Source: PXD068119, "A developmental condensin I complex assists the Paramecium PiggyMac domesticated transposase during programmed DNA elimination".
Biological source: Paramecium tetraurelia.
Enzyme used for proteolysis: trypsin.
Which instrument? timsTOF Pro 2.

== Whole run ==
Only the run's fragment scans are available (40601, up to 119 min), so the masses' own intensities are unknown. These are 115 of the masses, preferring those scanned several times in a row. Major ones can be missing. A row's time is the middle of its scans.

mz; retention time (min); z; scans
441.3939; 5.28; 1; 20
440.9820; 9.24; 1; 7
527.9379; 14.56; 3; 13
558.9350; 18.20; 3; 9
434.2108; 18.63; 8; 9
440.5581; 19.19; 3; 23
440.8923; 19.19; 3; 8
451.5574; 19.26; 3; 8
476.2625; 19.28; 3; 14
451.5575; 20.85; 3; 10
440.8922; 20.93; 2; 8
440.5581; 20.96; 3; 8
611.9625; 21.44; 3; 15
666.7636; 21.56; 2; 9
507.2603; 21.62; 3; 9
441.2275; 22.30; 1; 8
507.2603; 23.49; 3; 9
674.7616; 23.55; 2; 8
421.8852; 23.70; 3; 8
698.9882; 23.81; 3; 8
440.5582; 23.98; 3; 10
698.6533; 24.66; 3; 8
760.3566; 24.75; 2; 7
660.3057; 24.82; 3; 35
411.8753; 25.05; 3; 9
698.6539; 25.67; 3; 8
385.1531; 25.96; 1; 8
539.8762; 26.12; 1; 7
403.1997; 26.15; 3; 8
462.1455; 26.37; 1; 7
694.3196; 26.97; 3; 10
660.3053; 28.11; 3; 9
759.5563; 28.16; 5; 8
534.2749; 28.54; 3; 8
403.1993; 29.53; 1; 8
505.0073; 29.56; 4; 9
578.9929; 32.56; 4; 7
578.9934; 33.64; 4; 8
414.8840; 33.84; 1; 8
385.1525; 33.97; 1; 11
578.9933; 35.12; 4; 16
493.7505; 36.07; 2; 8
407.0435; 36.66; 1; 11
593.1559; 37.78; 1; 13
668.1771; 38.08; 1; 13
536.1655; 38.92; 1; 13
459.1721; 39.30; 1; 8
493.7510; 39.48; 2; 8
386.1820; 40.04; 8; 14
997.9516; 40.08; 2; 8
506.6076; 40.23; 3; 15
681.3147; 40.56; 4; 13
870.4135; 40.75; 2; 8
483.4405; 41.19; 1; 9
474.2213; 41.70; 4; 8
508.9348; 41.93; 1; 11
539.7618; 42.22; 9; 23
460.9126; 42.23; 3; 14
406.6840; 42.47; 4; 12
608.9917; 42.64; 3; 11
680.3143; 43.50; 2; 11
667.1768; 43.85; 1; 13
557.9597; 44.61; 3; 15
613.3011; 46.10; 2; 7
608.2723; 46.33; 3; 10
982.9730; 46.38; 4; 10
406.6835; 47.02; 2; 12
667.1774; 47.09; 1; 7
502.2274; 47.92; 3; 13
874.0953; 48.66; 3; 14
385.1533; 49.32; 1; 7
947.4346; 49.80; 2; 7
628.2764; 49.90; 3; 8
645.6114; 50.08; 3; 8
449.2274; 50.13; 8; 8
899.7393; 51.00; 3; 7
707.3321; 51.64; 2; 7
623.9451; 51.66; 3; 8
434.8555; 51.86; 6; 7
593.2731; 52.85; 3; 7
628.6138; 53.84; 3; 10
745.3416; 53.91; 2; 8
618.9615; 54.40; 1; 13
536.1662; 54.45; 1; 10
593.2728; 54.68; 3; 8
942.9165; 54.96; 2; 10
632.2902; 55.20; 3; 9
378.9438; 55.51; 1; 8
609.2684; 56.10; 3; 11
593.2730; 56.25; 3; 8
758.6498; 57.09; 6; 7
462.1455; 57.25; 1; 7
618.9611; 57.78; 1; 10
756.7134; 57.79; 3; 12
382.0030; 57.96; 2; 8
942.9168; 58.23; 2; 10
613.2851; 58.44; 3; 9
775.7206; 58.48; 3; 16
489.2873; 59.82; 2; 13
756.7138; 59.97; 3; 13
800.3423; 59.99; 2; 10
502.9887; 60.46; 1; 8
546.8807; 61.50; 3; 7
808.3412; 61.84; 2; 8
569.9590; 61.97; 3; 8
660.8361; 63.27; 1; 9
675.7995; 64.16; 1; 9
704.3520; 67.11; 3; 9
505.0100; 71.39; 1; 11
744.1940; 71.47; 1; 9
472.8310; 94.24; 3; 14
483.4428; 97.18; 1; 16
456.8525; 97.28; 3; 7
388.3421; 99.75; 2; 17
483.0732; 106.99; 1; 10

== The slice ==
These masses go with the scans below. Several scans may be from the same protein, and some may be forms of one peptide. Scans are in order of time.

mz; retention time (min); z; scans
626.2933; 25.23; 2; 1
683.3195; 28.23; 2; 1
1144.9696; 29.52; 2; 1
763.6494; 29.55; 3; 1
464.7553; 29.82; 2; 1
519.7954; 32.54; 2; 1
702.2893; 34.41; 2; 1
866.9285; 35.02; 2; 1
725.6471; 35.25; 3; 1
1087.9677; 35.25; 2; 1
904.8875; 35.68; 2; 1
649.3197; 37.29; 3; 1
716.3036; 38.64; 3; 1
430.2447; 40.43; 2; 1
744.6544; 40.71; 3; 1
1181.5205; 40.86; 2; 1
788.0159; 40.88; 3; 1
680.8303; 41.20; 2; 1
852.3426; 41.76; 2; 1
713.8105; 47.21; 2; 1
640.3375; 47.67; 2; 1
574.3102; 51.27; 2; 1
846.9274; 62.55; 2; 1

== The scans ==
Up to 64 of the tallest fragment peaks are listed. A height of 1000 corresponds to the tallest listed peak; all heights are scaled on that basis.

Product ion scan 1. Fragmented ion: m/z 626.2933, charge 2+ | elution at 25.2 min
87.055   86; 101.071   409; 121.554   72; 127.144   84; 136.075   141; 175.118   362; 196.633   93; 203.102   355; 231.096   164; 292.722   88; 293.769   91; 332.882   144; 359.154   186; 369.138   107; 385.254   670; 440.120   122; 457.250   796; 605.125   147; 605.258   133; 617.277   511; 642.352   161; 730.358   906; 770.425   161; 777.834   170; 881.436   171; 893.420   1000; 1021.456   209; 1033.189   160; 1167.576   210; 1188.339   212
Fragment ions:
* 175.118 = y1
* 457.250 = y4
* 617.277 = y5
* 730.358 = y6
* 893.420 = y7
* 231.096 = b2
* 359.154 = b3
* 203.102 = a2
* 87.055 = immonium N
* 101.071 = immonium Q
* 136.075 = immonium Y
Proposed peptides:
- TEQYLC[Carbamidomethyl]PANR: 99%

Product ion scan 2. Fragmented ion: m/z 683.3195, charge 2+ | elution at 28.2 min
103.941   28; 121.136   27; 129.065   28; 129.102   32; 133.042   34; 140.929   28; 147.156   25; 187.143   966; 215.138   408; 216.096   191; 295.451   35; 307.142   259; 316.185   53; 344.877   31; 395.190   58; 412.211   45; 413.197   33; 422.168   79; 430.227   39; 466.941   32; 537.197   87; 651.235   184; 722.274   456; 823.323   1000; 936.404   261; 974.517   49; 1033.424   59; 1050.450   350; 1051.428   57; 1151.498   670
Fragment ions:
* 307.142 = y2
* 422.168 = y3
* 537.197 = y4
* 651.235 = y5
* 722.274 = y6
* 823.323 = y7
* 936.404 = y8
* 1050.450 = y9
* 1151.498 = y10
* 215.138 = b2
* 316.185 = b3
* 430.227 = b4
* 129.102 = y1-H2O
* 1033.424 = y9-NH3
* 413.197 = b4-NH3
* 187.143 = a2
* 216.096 = internal-TN
* 133.042 = immonium C(cam)
Proposed peptides:
- TLTNLTANDDC[Carbamidomethyl]K: 50%
- TITNLTANDDC[Carbamidomethyl]K: 50%
These differ only by I and L, which have the same mass.

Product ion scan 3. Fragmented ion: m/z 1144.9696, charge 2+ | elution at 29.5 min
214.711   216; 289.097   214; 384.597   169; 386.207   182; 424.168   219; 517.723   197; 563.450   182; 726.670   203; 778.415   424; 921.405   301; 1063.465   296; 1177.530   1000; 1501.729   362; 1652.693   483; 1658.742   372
Fragment ions:
* 921.405 = y8
* 1063.465 = y10
* 1177.530 = y11
* 1652.693 = y15
* 289.097 = b3
* 386.207 = y3-H2O
Proposed peptides:
- C[Carbamidomethyl]AGYNADC[Carbamidomethyl]TVNAAGTAC[Carbamidomethyl]QEQK: 90%

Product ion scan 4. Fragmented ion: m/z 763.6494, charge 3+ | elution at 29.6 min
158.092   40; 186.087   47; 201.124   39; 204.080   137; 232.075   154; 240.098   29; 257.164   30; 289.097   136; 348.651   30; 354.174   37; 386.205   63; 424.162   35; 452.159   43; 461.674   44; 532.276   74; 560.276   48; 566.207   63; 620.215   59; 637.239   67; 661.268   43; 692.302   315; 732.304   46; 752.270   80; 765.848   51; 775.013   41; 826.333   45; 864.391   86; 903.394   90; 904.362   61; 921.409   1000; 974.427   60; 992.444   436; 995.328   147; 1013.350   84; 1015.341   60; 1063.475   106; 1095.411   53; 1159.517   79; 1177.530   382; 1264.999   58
Same neutral mass as scan 3, in a different charge state and at about the same time. The peaks in common include scan 3's b3, y8, y10 and y11.
Fragment ions:
* 532.276 = y4
* 692.302 = y5
* 864.391 = y7
* 921.409 = y8
* 992.444 = y9
* 1063.475 = y10
* 1177.530 = y11
* 232.075 = b2
* 289.097 = b3
* 452.159 = b4
* 566.207 = b5
* 637.239 = b6
* 752.270 = b7
* 1013.350 = b9
* 386.205 = y3-H2O
* 903.394 = y8-H2O
* 974.427 = y9-H2O
* 1159.517 = y11-H2O
* 620.215 = b6-NH3
* 995.328 = b9-H2O
* 204.080 = a2
* 424.162 = a4
* 158.092 = internal-NA-CO
* 186.087 = internal-NA
* 201.124 = internal-TV
Proposed peptides:
- C[Carbamidomethyl]AGYNADC[Carbamidomethyl]TVNAAGTAC[Carbamidomethyl]QEQK: 99%

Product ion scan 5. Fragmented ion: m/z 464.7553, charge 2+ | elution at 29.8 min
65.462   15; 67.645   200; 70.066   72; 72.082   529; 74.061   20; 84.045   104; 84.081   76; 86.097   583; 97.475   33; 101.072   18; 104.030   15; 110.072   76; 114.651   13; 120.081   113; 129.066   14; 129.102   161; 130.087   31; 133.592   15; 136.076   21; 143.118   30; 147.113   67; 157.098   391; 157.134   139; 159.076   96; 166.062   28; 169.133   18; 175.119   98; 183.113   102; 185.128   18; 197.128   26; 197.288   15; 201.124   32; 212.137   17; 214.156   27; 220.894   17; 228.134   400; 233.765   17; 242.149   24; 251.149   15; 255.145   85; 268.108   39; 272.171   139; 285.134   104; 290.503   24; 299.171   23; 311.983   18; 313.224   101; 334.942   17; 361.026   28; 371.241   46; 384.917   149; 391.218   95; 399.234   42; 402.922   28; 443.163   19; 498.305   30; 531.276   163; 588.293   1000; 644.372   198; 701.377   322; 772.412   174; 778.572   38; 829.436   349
Fragment ions:
* 175.119 = y1
* 272.171 = y2
* 371.241 = y3
* 531.276 = y4
* 588.293 = y5
* 701.377 = y6
* 772.412 = y7
* 829.436 = y8
* 157.098 = b2
* 228.134 = b3
* 255.145 = y2-NH3
* 129.102 = a2
* 101.072 = internal-GA-CO
* 129.066 = internal-GA
* 157.134 = internal-AL-CO
* 169.133 = internal-VP-CO
* 185.128 = internal-AL
* 197.128 = internal-VP
* 242.149 = internal-GAL
* 299.171 = internal-GALG
* 70.066 = immonium P
* 72.082 = immonium V
* 86.097 = immonium L/I
Proposed peptides:
- VGALGC[Carbamidomethyl]VPR: 99%

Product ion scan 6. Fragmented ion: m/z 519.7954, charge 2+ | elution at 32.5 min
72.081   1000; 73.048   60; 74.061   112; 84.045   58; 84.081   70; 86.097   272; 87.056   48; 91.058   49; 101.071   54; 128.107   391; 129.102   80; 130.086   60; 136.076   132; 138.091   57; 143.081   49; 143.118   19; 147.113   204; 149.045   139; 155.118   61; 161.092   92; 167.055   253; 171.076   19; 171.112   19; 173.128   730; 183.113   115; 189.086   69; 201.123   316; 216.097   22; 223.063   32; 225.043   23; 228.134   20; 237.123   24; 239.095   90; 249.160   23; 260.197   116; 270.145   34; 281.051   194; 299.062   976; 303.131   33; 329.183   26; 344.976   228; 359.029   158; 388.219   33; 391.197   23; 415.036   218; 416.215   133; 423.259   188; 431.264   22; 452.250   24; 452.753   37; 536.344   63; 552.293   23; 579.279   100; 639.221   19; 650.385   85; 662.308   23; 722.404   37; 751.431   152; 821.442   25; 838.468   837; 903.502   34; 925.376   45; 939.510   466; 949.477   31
Fragment ions:
* 147.113 = y1
* 260.197 = y2
* 423.259 = y3
* 536.344 = y4
* 650.385 = y5
* 751.431 = y6
* 838.468 = y7
* 939.510 = y8
* 201.123 = b2
* 129.102 = y1-H2O
* 130.086 = y1-NH3
* 821.442 = y7-NH3
* 183.113 = b2-H2O
* 270.145 = b3-H2O
* 173.128 = a2
* 161.092 = internal-TS-CO
* 171.076 = internal-TS-H2O
* 189.086 = internal-TS
* 216.097 = internal-TN
* 228.134 = internal-NL
* 303.131 = internal-STN
* 329.183 = internal-TNL
* 391.197 = internal-NLY
* 416.215 = internal-STNL
* 72.081 = immonium V
* 74.061 = immonium T
* 84.081 = immonium K-NH3
* 86.097 = immonium L/I
* 87.056 = immonium N
* 136.076 = immonium Y
Proposed peptides:
- VTSTNLYLK: 99%

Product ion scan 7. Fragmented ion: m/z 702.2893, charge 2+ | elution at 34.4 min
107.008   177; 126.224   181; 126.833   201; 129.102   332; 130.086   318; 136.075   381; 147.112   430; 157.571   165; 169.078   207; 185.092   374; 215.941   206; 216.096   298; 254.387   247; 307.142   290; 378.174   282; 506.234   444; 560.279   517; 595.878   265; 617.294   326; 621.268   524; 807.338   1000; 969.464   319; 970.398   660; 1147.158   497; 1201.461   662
Fragment ions:
* 147.112 = y1
* 307.142 = y2
* 378.174 = y3
* 506.234 = y5
* 621.268 = y6
* 807.338 = y7
* 970.398 = y8
* 1201.461 = y10
* 129.102 = y1-H2O
* 130.086 = y1-NH3
* 185.092 = b2-H2O
* 136.075 = immonium Y
Proposed peptides:
- TTAC[Carbamidomethyl]YWDGAAC[Carbamidomethyl]K: 99%

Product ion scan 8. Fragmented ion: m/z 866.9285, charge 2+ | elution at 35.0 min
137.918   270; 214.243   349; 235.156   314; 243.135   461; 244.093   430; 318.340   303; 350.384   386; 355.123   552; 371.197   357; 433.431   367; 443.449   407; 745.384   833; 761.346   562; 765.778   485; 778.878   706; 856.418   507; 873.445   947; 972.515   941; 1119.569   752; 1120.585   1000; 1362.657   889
Fragment ions:
* 745.384 = y6
* 873.445 = y7
* 972.515 = y8
* 1119.569 = y9
* 1362.657 = y11
* 243.135 = b2
* 371.197 = b3
* 761.346 = b6
* 856.418 = y7-NH3
* 244.093 = internal-QD
Proposed peptides:
- LEQDQFVQNQQEVK: 90%

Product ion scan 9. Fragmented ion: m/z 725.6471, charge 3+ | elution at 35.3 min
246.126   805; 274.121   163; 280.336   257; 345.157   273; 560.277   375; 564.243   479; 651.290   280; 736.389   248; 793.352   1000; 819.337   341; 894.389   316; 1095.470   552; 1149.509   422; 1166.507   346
Fragment ions:
* 564.243 = y4
* 793.352 = y7
* 894.389 = y8
* 1095.470 = y10
* 1166.507 = y11
* 274.121 = b2
* 345.157 = b3
* 246.126 = a2
Proposed peptides:
- C[Carbamidomethyl]IAYNAGC[Carbamidomethyl]VANSTGTAC[Carbamidomethyl]QEK: 90%

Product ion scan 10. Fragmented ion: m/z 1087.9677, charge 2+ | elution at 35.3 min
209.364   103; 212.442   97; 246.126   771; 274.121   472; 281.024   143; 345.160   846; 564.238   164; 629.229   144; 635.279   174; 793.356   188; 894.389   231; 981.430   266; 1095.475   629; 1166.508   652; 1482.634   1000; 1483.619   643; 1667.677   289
The same neutral mass as scan 9, at another charge and at about the same time. Recurring here: that scan's b2, b3, y4, y7, y8, y10 and y11.
Fragment ions:
* 564.238 = y4
* 635.279 = y5
* 793.356 = y7
* 894.389 = y8
* 981.430 = y9
* 1095.475 = y10
* 1166.508 = y11
* 1482.634 = y14
* 274.121 = b2
* 345.160 = b3
* 246.126 = a2
Proposed peptides:
- C[Carbamidomethyl]IAYNAGC[Carbamidomethyl]VANSTGTAC[Carbamidomethyl]QEK: 99%

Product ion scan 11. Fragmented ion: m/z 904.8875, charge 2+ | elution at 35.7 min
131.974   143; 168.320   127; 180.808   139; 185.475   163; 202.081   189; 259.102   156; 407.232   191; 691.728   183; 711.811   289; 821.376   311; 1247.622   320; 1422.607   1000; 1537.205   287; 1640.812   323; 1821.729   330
Fragment ions:
* 821.376 = y7
* 1422.607 = y12
* 711.811 = y12++
* 202.081 = b2
* 259.102 = b3
Proposed peptides:
- SNGQPC[Carbamidomethyl]GWTGTQC[Carbamidomethyl]IDK: 90%

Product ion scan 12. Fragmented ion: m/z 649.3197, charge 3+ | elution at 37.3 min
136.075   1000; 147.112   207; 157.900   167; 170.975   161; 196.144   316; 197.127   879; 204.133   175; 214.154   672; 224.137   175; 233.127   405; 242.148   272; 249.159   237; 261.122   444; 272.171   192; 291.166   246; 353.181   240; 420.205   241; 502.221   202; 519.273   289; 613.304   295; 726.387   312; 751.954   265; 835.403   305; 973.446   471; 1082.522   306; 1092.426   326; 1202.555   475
Fragment ions:
* 147.112 = y1
* 204.133 = y2
* 291.166 = y3
* 420.205 = y4
* 519.273 = y5
* 973.446 = y9
* 1202.555 = y11
* 242.148 = b2
* 224.137 = b2-H2O
* 353.181 = b3-H2O
* 214.154 = a2
* 233.127 = internal-PY-CO
* 261.122 = internal-PY
* 136.075 = immonium Y
Proposed peptides:
- QIEPYLTQTSEHVESGK: 99%

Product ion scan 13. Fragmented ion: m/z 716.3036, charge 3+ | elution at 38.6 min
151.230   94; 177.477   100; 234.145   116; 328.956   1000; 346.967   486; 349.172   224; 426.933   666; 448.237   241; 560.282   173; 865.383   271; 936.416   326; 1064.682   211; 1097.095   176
Fragment ions:
* 234.145 = y2
* 349.172 = y3
* 448.237 = y4
* 865.383 = y7
* 936.416 = y8
Proposed peptides:
- AKPC[Carbamidomethyl]TDC[Carbamidomethyl]GSYAAC[Carbamidomethyl]AWVDSK: 90%

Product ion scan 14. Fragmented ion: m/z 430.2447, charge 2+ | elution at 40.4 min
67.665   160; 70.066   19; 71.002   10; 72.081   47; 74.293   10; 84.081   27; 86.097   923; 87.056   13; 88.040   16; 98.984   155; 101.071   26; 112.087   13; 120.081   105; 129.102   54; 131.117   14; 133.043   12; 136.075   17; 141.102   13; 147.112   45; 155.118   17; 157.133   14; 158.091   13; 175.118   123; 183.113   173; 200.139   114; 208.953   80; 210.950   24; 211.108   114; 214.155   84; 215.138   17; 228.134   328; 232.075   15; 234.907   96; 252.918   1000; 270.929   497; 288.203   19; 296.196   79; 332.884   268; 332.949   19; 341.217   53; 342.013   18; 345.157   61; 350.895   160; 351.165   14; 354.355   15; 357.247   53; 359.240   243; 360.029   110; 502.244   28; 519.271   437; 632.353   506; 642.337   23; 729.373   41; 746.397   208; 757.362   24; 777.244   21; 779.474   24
Fragment ions:
* 175.118 = y1
* 288.203 = y2
* 359.240 = y3
* 519.271 = y4
* 632.353 = y5
* 746.397 = y6
* 228.134 = b2
* 341.217 = b3
* 158.091 = y1-NH3
* 502.244 = y4-NH3
* 729.373 = y6-NH3
* 211.108 = b2-NH3
* 200.139 = a2
* 232.075 = internal-C[Carbamidomethyl]A
* 345.157 = internal-IC[Carbamidomethyl]A
* 86.097 = immonium L/I
* 87.056 = immonium N
* 112.087 = immonium R-NH3
* 133.043 = immonium C(cam)
Proposed peptides:
- LNIC[Carbamidomethyl]ALR: 99%

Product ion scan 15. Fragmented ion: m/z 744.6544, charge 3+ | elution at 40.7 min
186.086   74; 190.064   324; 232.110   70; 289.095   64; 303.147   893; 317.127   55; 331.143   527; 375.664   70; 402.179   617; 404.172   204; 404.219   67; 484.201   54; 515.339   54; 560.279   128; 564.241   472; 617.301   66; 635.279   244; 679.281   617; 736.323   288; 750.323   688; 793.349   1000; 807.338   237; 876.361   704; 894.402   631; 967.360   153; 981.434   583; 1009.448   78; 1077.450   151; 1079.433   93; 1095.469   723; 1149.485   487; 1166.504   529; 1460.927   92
Compared with scan 10, the neutral mass is about 57.02 Da heavier. The peaks in common include that scan's y4, y5, y7, y8, y9, y10 and y11. Shifted by that mass: that scan's b2 to 331.143, b3 to 402.179.
Fragment ions:
* 404.219 = y3
* 564.241 = y4
* 635.279 = y5
* 736.323 = y6
* 793.349 = y7
* 894.402 = y8
* 981.434 = y9
* 1095.469 = y10
* 1166.504 = y11
* 331.143 = b2
* 402.179 = b3
* 679.281 = b5
* 750.323 = b6
* 807.338 = b7
* 967.360 = b8
* 1077.450 = y10-H2O
* 1149.485 = y11-NH3
* 190.064 = a1
* 303.147 = a2
* 186.086 = internal-NA
* 289.095 = internal-C[Carbamidomethyl]Q
* 317.127 = internal-GC[Carbamidomethyl]V
Proposed peptides:
- [Carbamidomethyl]-C[Carbamidomethyl]IAYNAGC[Carbamidomethyl]VANSTGTAC[Carbamidomethyl]QEK: 75%

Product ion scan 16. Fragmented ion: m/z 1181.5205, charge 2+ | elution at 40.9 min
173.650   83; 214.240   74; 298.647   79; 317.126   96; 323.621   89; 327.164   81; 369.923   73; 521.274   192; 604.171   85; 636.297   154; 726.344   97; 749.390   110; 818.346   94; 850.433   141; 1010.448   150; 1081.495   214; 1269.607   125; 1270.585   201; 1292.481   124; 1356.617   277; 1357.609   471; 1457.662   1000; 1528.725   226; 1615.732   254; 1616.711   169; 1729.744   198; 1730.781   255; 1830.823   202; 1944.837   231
Fragment ions:
* 521.274 = y4
* 636.297 = y5
* 749.390 = y6
* 850.433 = y7
* 1010.448 = y8
* 1081.495 = y9
* 1356.617 = y12
* 1457.662 = y13
* 1528.725 = y14
* 1615.732 = y15
* 1729.744 = y16
* 1830.823 = y17
* 1944.837 = y18
* 317.126 = b3
Proposed peptides:
- VGC[Carbamidomethyl]TNTNSATSSTAC[Carbamidomethyl]TLDC[Carbamidomethyl]TLK: 99%

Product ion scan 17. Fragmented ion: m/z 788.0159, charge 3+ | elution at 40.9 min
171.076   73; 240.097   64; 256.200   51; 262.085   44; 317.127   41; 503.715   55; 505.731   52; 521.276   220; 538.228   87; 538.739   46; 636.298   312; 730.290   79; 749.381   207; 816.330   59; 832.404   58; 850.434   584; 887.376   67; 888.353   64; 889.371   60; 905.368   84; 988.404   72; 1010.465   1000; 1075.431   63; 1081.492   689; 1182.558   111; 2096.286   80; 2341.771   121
Same neutral mass as scan 16, in a different charge state and at about the same time. Shared peaks include scan 16's b3, y4, y5, y6, y7, y8 and y9.
Fragment ions:
* 521.276 = y4
* 636.298 = y5
* 749.381 = y6
* 850.434 = y7
* 1010.465 = y8
* 505.731 = y8++
* 1081.492 = y9
* 1182.558 = y10
* 317.127 = b3
* 905.368 = b9
* 730.290 = b7-NH3
* 816.330 = b8-H2O
* 887.376 = b9-H2O
* 888.353 = b9-NH3
* 988.404 = b10-H2O
* 1075.431 = b11-H2O
* 262.085 = internal-C[Carbamidomethyl]T
Proposed peptides:
- VGC[Carbamidomethyl]TNTNSATSSTAC[Carbamidomethyl]TLDC[Carbamidomethyl]TLK: 90%

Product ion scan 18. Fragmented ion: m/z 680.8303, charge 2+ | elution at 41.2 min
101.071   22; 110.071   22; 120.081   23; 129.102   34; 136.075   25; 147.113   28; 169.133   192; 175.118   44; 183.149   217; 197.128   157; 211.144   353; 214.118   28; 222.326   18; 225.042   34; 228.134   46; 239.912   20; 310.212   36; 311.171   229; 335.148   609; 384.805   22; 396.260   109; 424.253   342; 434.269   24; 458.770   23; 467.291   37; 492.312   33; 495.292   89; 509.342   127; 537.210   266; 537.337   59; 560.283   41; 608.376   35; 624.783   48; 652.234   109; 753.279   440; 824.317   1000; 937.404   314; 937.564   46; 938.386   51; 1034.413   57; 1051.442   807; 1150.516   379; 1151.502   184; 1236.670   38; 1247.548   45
Fragment ions:
* 175.118 = y1
* 335.148 = y2
* 537.210 = y4
* 652.234 = y5
* 753.279 = y6
* 824.317 = y7
* 937.404 = y8
* 1051.442 = y9
* 1150.516 = y10
* 211.144 = b2
* 310.212 = b3
* 424.253 = b4
* 537.337 = b5
* 608.376 = b6
* 1034.413 = y9-NH3
* 183.149 = a2
* 396.260 = a4
* 509.342 = a5
* 169.133 = internal-PV-CO
* 197.128 = internal-PV
* 214.118 = internal-VN
* 228.134 = internal-NL
* 311.171 = internal-PVN
* 495.292 = internal-PVNLA
Proposed peptides:
- LPVNLATDSDC[Carbamidomethyl]R: 99%

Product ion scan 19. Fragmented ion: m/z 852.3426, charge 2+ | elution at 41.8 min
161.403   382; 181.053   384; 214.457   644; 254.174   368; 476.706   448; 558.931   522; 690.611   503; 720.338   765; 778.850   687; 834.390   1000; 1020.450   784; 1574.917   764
Fragment ions:
* 720.338 = y7
* 834.390 = y8
* 1020.450 = y9
Proposed peptides:
- STGDC[Carbamidomethyl]YWNGAAC[Carbamidomethyl]VDK: 60%

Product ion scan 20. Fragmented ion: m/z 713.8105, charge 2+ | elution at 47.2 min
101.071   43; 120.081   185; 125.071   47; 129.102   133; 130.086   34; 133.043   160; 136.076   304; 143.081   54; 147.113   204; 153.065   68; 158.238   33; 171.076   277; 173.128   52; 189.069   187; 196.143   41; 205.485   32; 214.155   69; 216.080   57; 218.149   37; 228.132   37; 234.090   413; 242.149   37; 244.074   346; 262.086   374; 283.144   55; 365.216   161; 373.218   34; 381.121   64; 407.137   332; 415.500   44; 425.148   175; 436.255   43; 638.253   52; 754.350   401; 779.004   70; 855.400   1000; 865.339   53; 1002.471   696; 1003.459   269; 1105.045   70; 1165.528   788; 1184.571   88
Fragment ions:
* 147.113 = y1
* 218.149 = y2
* 365.216 = y3
* 436.255 = y4
* 754.350 = y7
* 855.400 = y8
* 1002.471 = y9
* 1165.528 = y10
* 262.086 = b2
* 425.148 = b3
* 129.102 = y1-H2O
* 130.086 = y1-NH3
* 244.074 = b2-H2O
* 407.137 = b3-H2O
* 133.043 = a1
* 234.090 = a2
* 120.081 = immonium F
* 136.076 = immonium Y
Proposed peptides:
- C[Carbamidomethyl]TYFTGC[Carbamidomethyl]TAFAK: 99%

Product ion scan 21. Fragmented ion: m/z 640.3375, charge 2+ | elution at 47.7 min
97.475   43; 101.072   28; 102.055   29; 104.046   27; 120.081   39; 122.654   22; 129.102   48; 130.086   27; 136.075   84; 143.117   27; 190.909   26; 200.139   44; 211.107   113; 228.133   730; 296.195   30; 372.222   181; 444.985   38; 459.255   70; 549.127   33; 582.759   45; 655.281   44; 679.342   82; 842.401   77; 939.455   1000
Fragment ions:
* 372.222 = y3
* 459.255 = y4
* 679.342 = y6
* 842.401 = y7
* 939.455 = y8
* 228.133 = b2
* 129.102 = y1-H2O
* 130.086 = y1-NH3
* 211.107 = b2-NH3
* 200.139 = a2
* 101.072 = immonium Q
* 136.075 = immonium Y
Proposed peptides:
- INIPYGYSPQK: 99%

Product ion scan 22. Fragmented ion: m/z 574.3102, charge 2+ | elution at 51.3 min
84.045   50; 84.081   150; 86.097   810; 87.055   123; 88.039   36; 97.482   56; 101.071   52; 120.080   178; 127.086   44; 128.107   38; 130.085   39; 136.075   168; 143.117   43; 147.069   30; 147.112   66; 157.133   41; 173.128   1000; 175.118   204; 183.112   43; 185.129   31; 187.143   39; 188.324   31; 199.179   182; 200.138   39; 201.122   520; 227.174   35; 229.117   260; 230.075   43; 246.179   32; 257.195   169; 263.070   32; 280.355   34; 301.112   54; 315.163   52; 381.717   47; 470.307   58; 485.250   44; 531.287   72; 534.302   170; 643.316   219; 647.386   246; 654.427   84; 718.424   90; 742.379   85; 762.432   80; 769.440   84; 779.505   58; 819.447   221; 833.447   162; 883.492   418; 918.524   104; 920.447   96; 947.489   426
Fragment ions:
* 175.118 = y1
* 534.302 = y4
* 647.386 = y5
* 718.424 = y6
* 833.447 = y7
* 947.489 = y8
* 201.122 = b2
* 315.163 = b3
* 470.307 = y4-CH4SO
* 654.427 = y6-CH4SO
* 883.492 = y8-CH4SO
* 183.112 = b2-H2O
* 173.128 = a2
* 157.133 = internal-AI-CO
* 185.129 = internal-AI
* 230.075 = internal-ND
* 301.112 = internal-NDA
* 86.097 = immonium L/I
* 87.055 = immonium N
* 88.039 = immonium D
Proposed peptides:
- SLNDAIM[Oxidation]IVR: 99%

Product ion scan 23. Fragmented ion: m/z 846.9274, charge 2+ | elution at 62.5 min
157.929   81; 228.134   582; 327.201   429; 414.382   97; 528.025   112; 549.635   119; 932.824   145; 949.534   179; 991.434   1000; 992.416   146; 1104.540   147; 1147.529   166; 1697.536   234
Fragment ions:
* 991.434 = y9
* 228.134 = b2
* 327.201 = b3
Proposed peptides:
- INVVYIPC[Carbamidomethyl]GDAALC[Carbamidomethyl]K: 60%

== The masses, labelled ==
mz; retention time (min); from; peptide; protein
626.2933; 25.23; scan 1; TEQYLC[Carbamidomethyl]PANR; RING-type domain-containing protein (A0BNR4)
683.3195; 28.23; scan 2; TLTNLTANDDC[Carbamidomethyl]K (I or L uncertain); 51A surface protein (Q94710)
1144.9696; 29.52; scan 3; C[Carbamidomethyl]AGYNADC[Carbamidomethyl]TVNAAGTAC[Carbamidomethyl]QEQK; 51A surface protein (Q94710)
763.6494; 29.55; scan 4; C[Carbamidomethyl]AGYNADC[Carbamidomethyl]TVNAAGTAC[Carbamidomethyl]QEQK; 51A surface protein (Q94710)
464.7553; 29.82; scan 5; VGALGC[Carbamidomethyl]VPR; 51A surface protein (Q94710)
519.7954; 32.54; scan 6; VTSTNLYLK; Large ribosomal subunit protein uL15/eL18 domain-containing protein (A0CSP3)
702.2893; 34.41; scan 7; TTAC[Carbamidomethyl]YWDGAAC[Carbamidomethyl]K; 51A surface protein (Q94710)
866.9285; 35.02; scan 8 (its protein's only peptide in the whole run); LEQDQFVQNQQEVK; FACT complex subunit (A0BQU7) (rests on one peptide)
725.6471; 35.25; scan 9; C[Carbamidomethyl]IAYNAGC[Carbamidomethyl]VANSTGTAC[Carbamidomethyl]QEK; 51A surface protein (Q94710)
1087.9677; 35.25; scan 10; C[Carbamidomethyl]IAYNAGC[Carbamidomethyl]VANSTGTAC[Carbamidomethyl]QEK; 51A surface protein (Q94710)
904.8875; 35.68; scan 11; SNGQPC[Carbamidomethyl]GWTGTQC[Carbamidomethyl]IDK; 51A surface protein (Q94710)
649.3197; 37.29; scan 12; QIEPYLTQTSEHVESGK; RING-type domain-containing protein (A0BNR4)
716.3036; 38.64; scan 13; AKPC[Carbamidomethyl]TDC[Carbamidomethyl]GSYAAC[Carbamidomethyl]AWVDSK; 51A surface protein (Q94710)
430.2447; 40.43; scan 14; LNIC[Carbamidomethyl]ALR; Large ribosomal subunit protein uL15/eL18 domain-containing protein (A0CSP3)
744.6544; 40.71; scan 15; [Carbamidomethyl]-C[Carbamidomethyl]IAYNAGC[Carbamidomethyl]VANSTGTAC[Carbamidomethyl]QEK (uncertain); 51A surface protein (Q94710), if the peptide is right
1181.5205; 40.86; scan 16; VGC[Carbamidomethyl]TNTNSATSSTAC[Carbamidomethyl]TLDC[Carbamidomethyl]TLK; 51A surface protein (Q94710)
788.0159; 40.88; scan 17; VGC[Carbamidomethyl]TNTNSATSSTAC[Carbamidomethyl]TLDC[Carbamidomethyl]TLK; 51A surface protein (Q94710)
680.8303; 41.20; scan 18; LPVNLATDSDC[Carbamidomethyl]R; 51A surface protein (Q94710)
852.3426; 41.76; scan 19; STGDC[Carbamidomethyl]YWNGAAC[Carbamidomethyl]VDK (uncertain); 51A surface protein (Q94710), if the peptide is right
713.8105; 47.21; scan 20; C[Carbamidomethyl]TYFTGC[Carbamidomethyl]TAFAK; 51A surface protein (Q94710)
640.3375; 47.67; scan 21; INIPYGYSPQK; DUF4378 domain-containing protein (A0E2T4)
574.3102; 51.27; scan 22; SLNDAIM[Oxidation]IVR; T-complex protein 1 subunit eta (A0E5W4)
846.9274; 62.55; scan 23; INVVYIPC[Carbamidomethyl]GDAALC[Carbamidomethyl]K (uncertain); RING-type domain-containing protein (A0BNR4), if the peptide is right

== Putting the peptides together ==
- Scans 1 and 12: 2 peptides of RING-type domain-containing protein (GSPATT00030820001, A0BNR4). These scans cover residues 23-32 and 352-368 of its 621 residues. Scan 23 may belong here too.
- Scans 2, 3, 4, 5, 7, 9, 10, 11, 13, 16, 17, 18 and 20: 10 peptides of 51A surface protein (Q94710). These scans cover residues 81-111, 173-184, 221-232, 578-593, 858-866, 882-893, 925-946, 1097-1117 and 1241-1260 of its 2717 residues. Scans 15 and 19 may belong here too.
- Scans 6 and 14: 2 peptides of Large ribosomal subunit protein uL15/eL18 domain-containing protein (GSPATT00010082001, A0CSP3). These scans cover residues 57-65 and 137-143 of its 216 residues.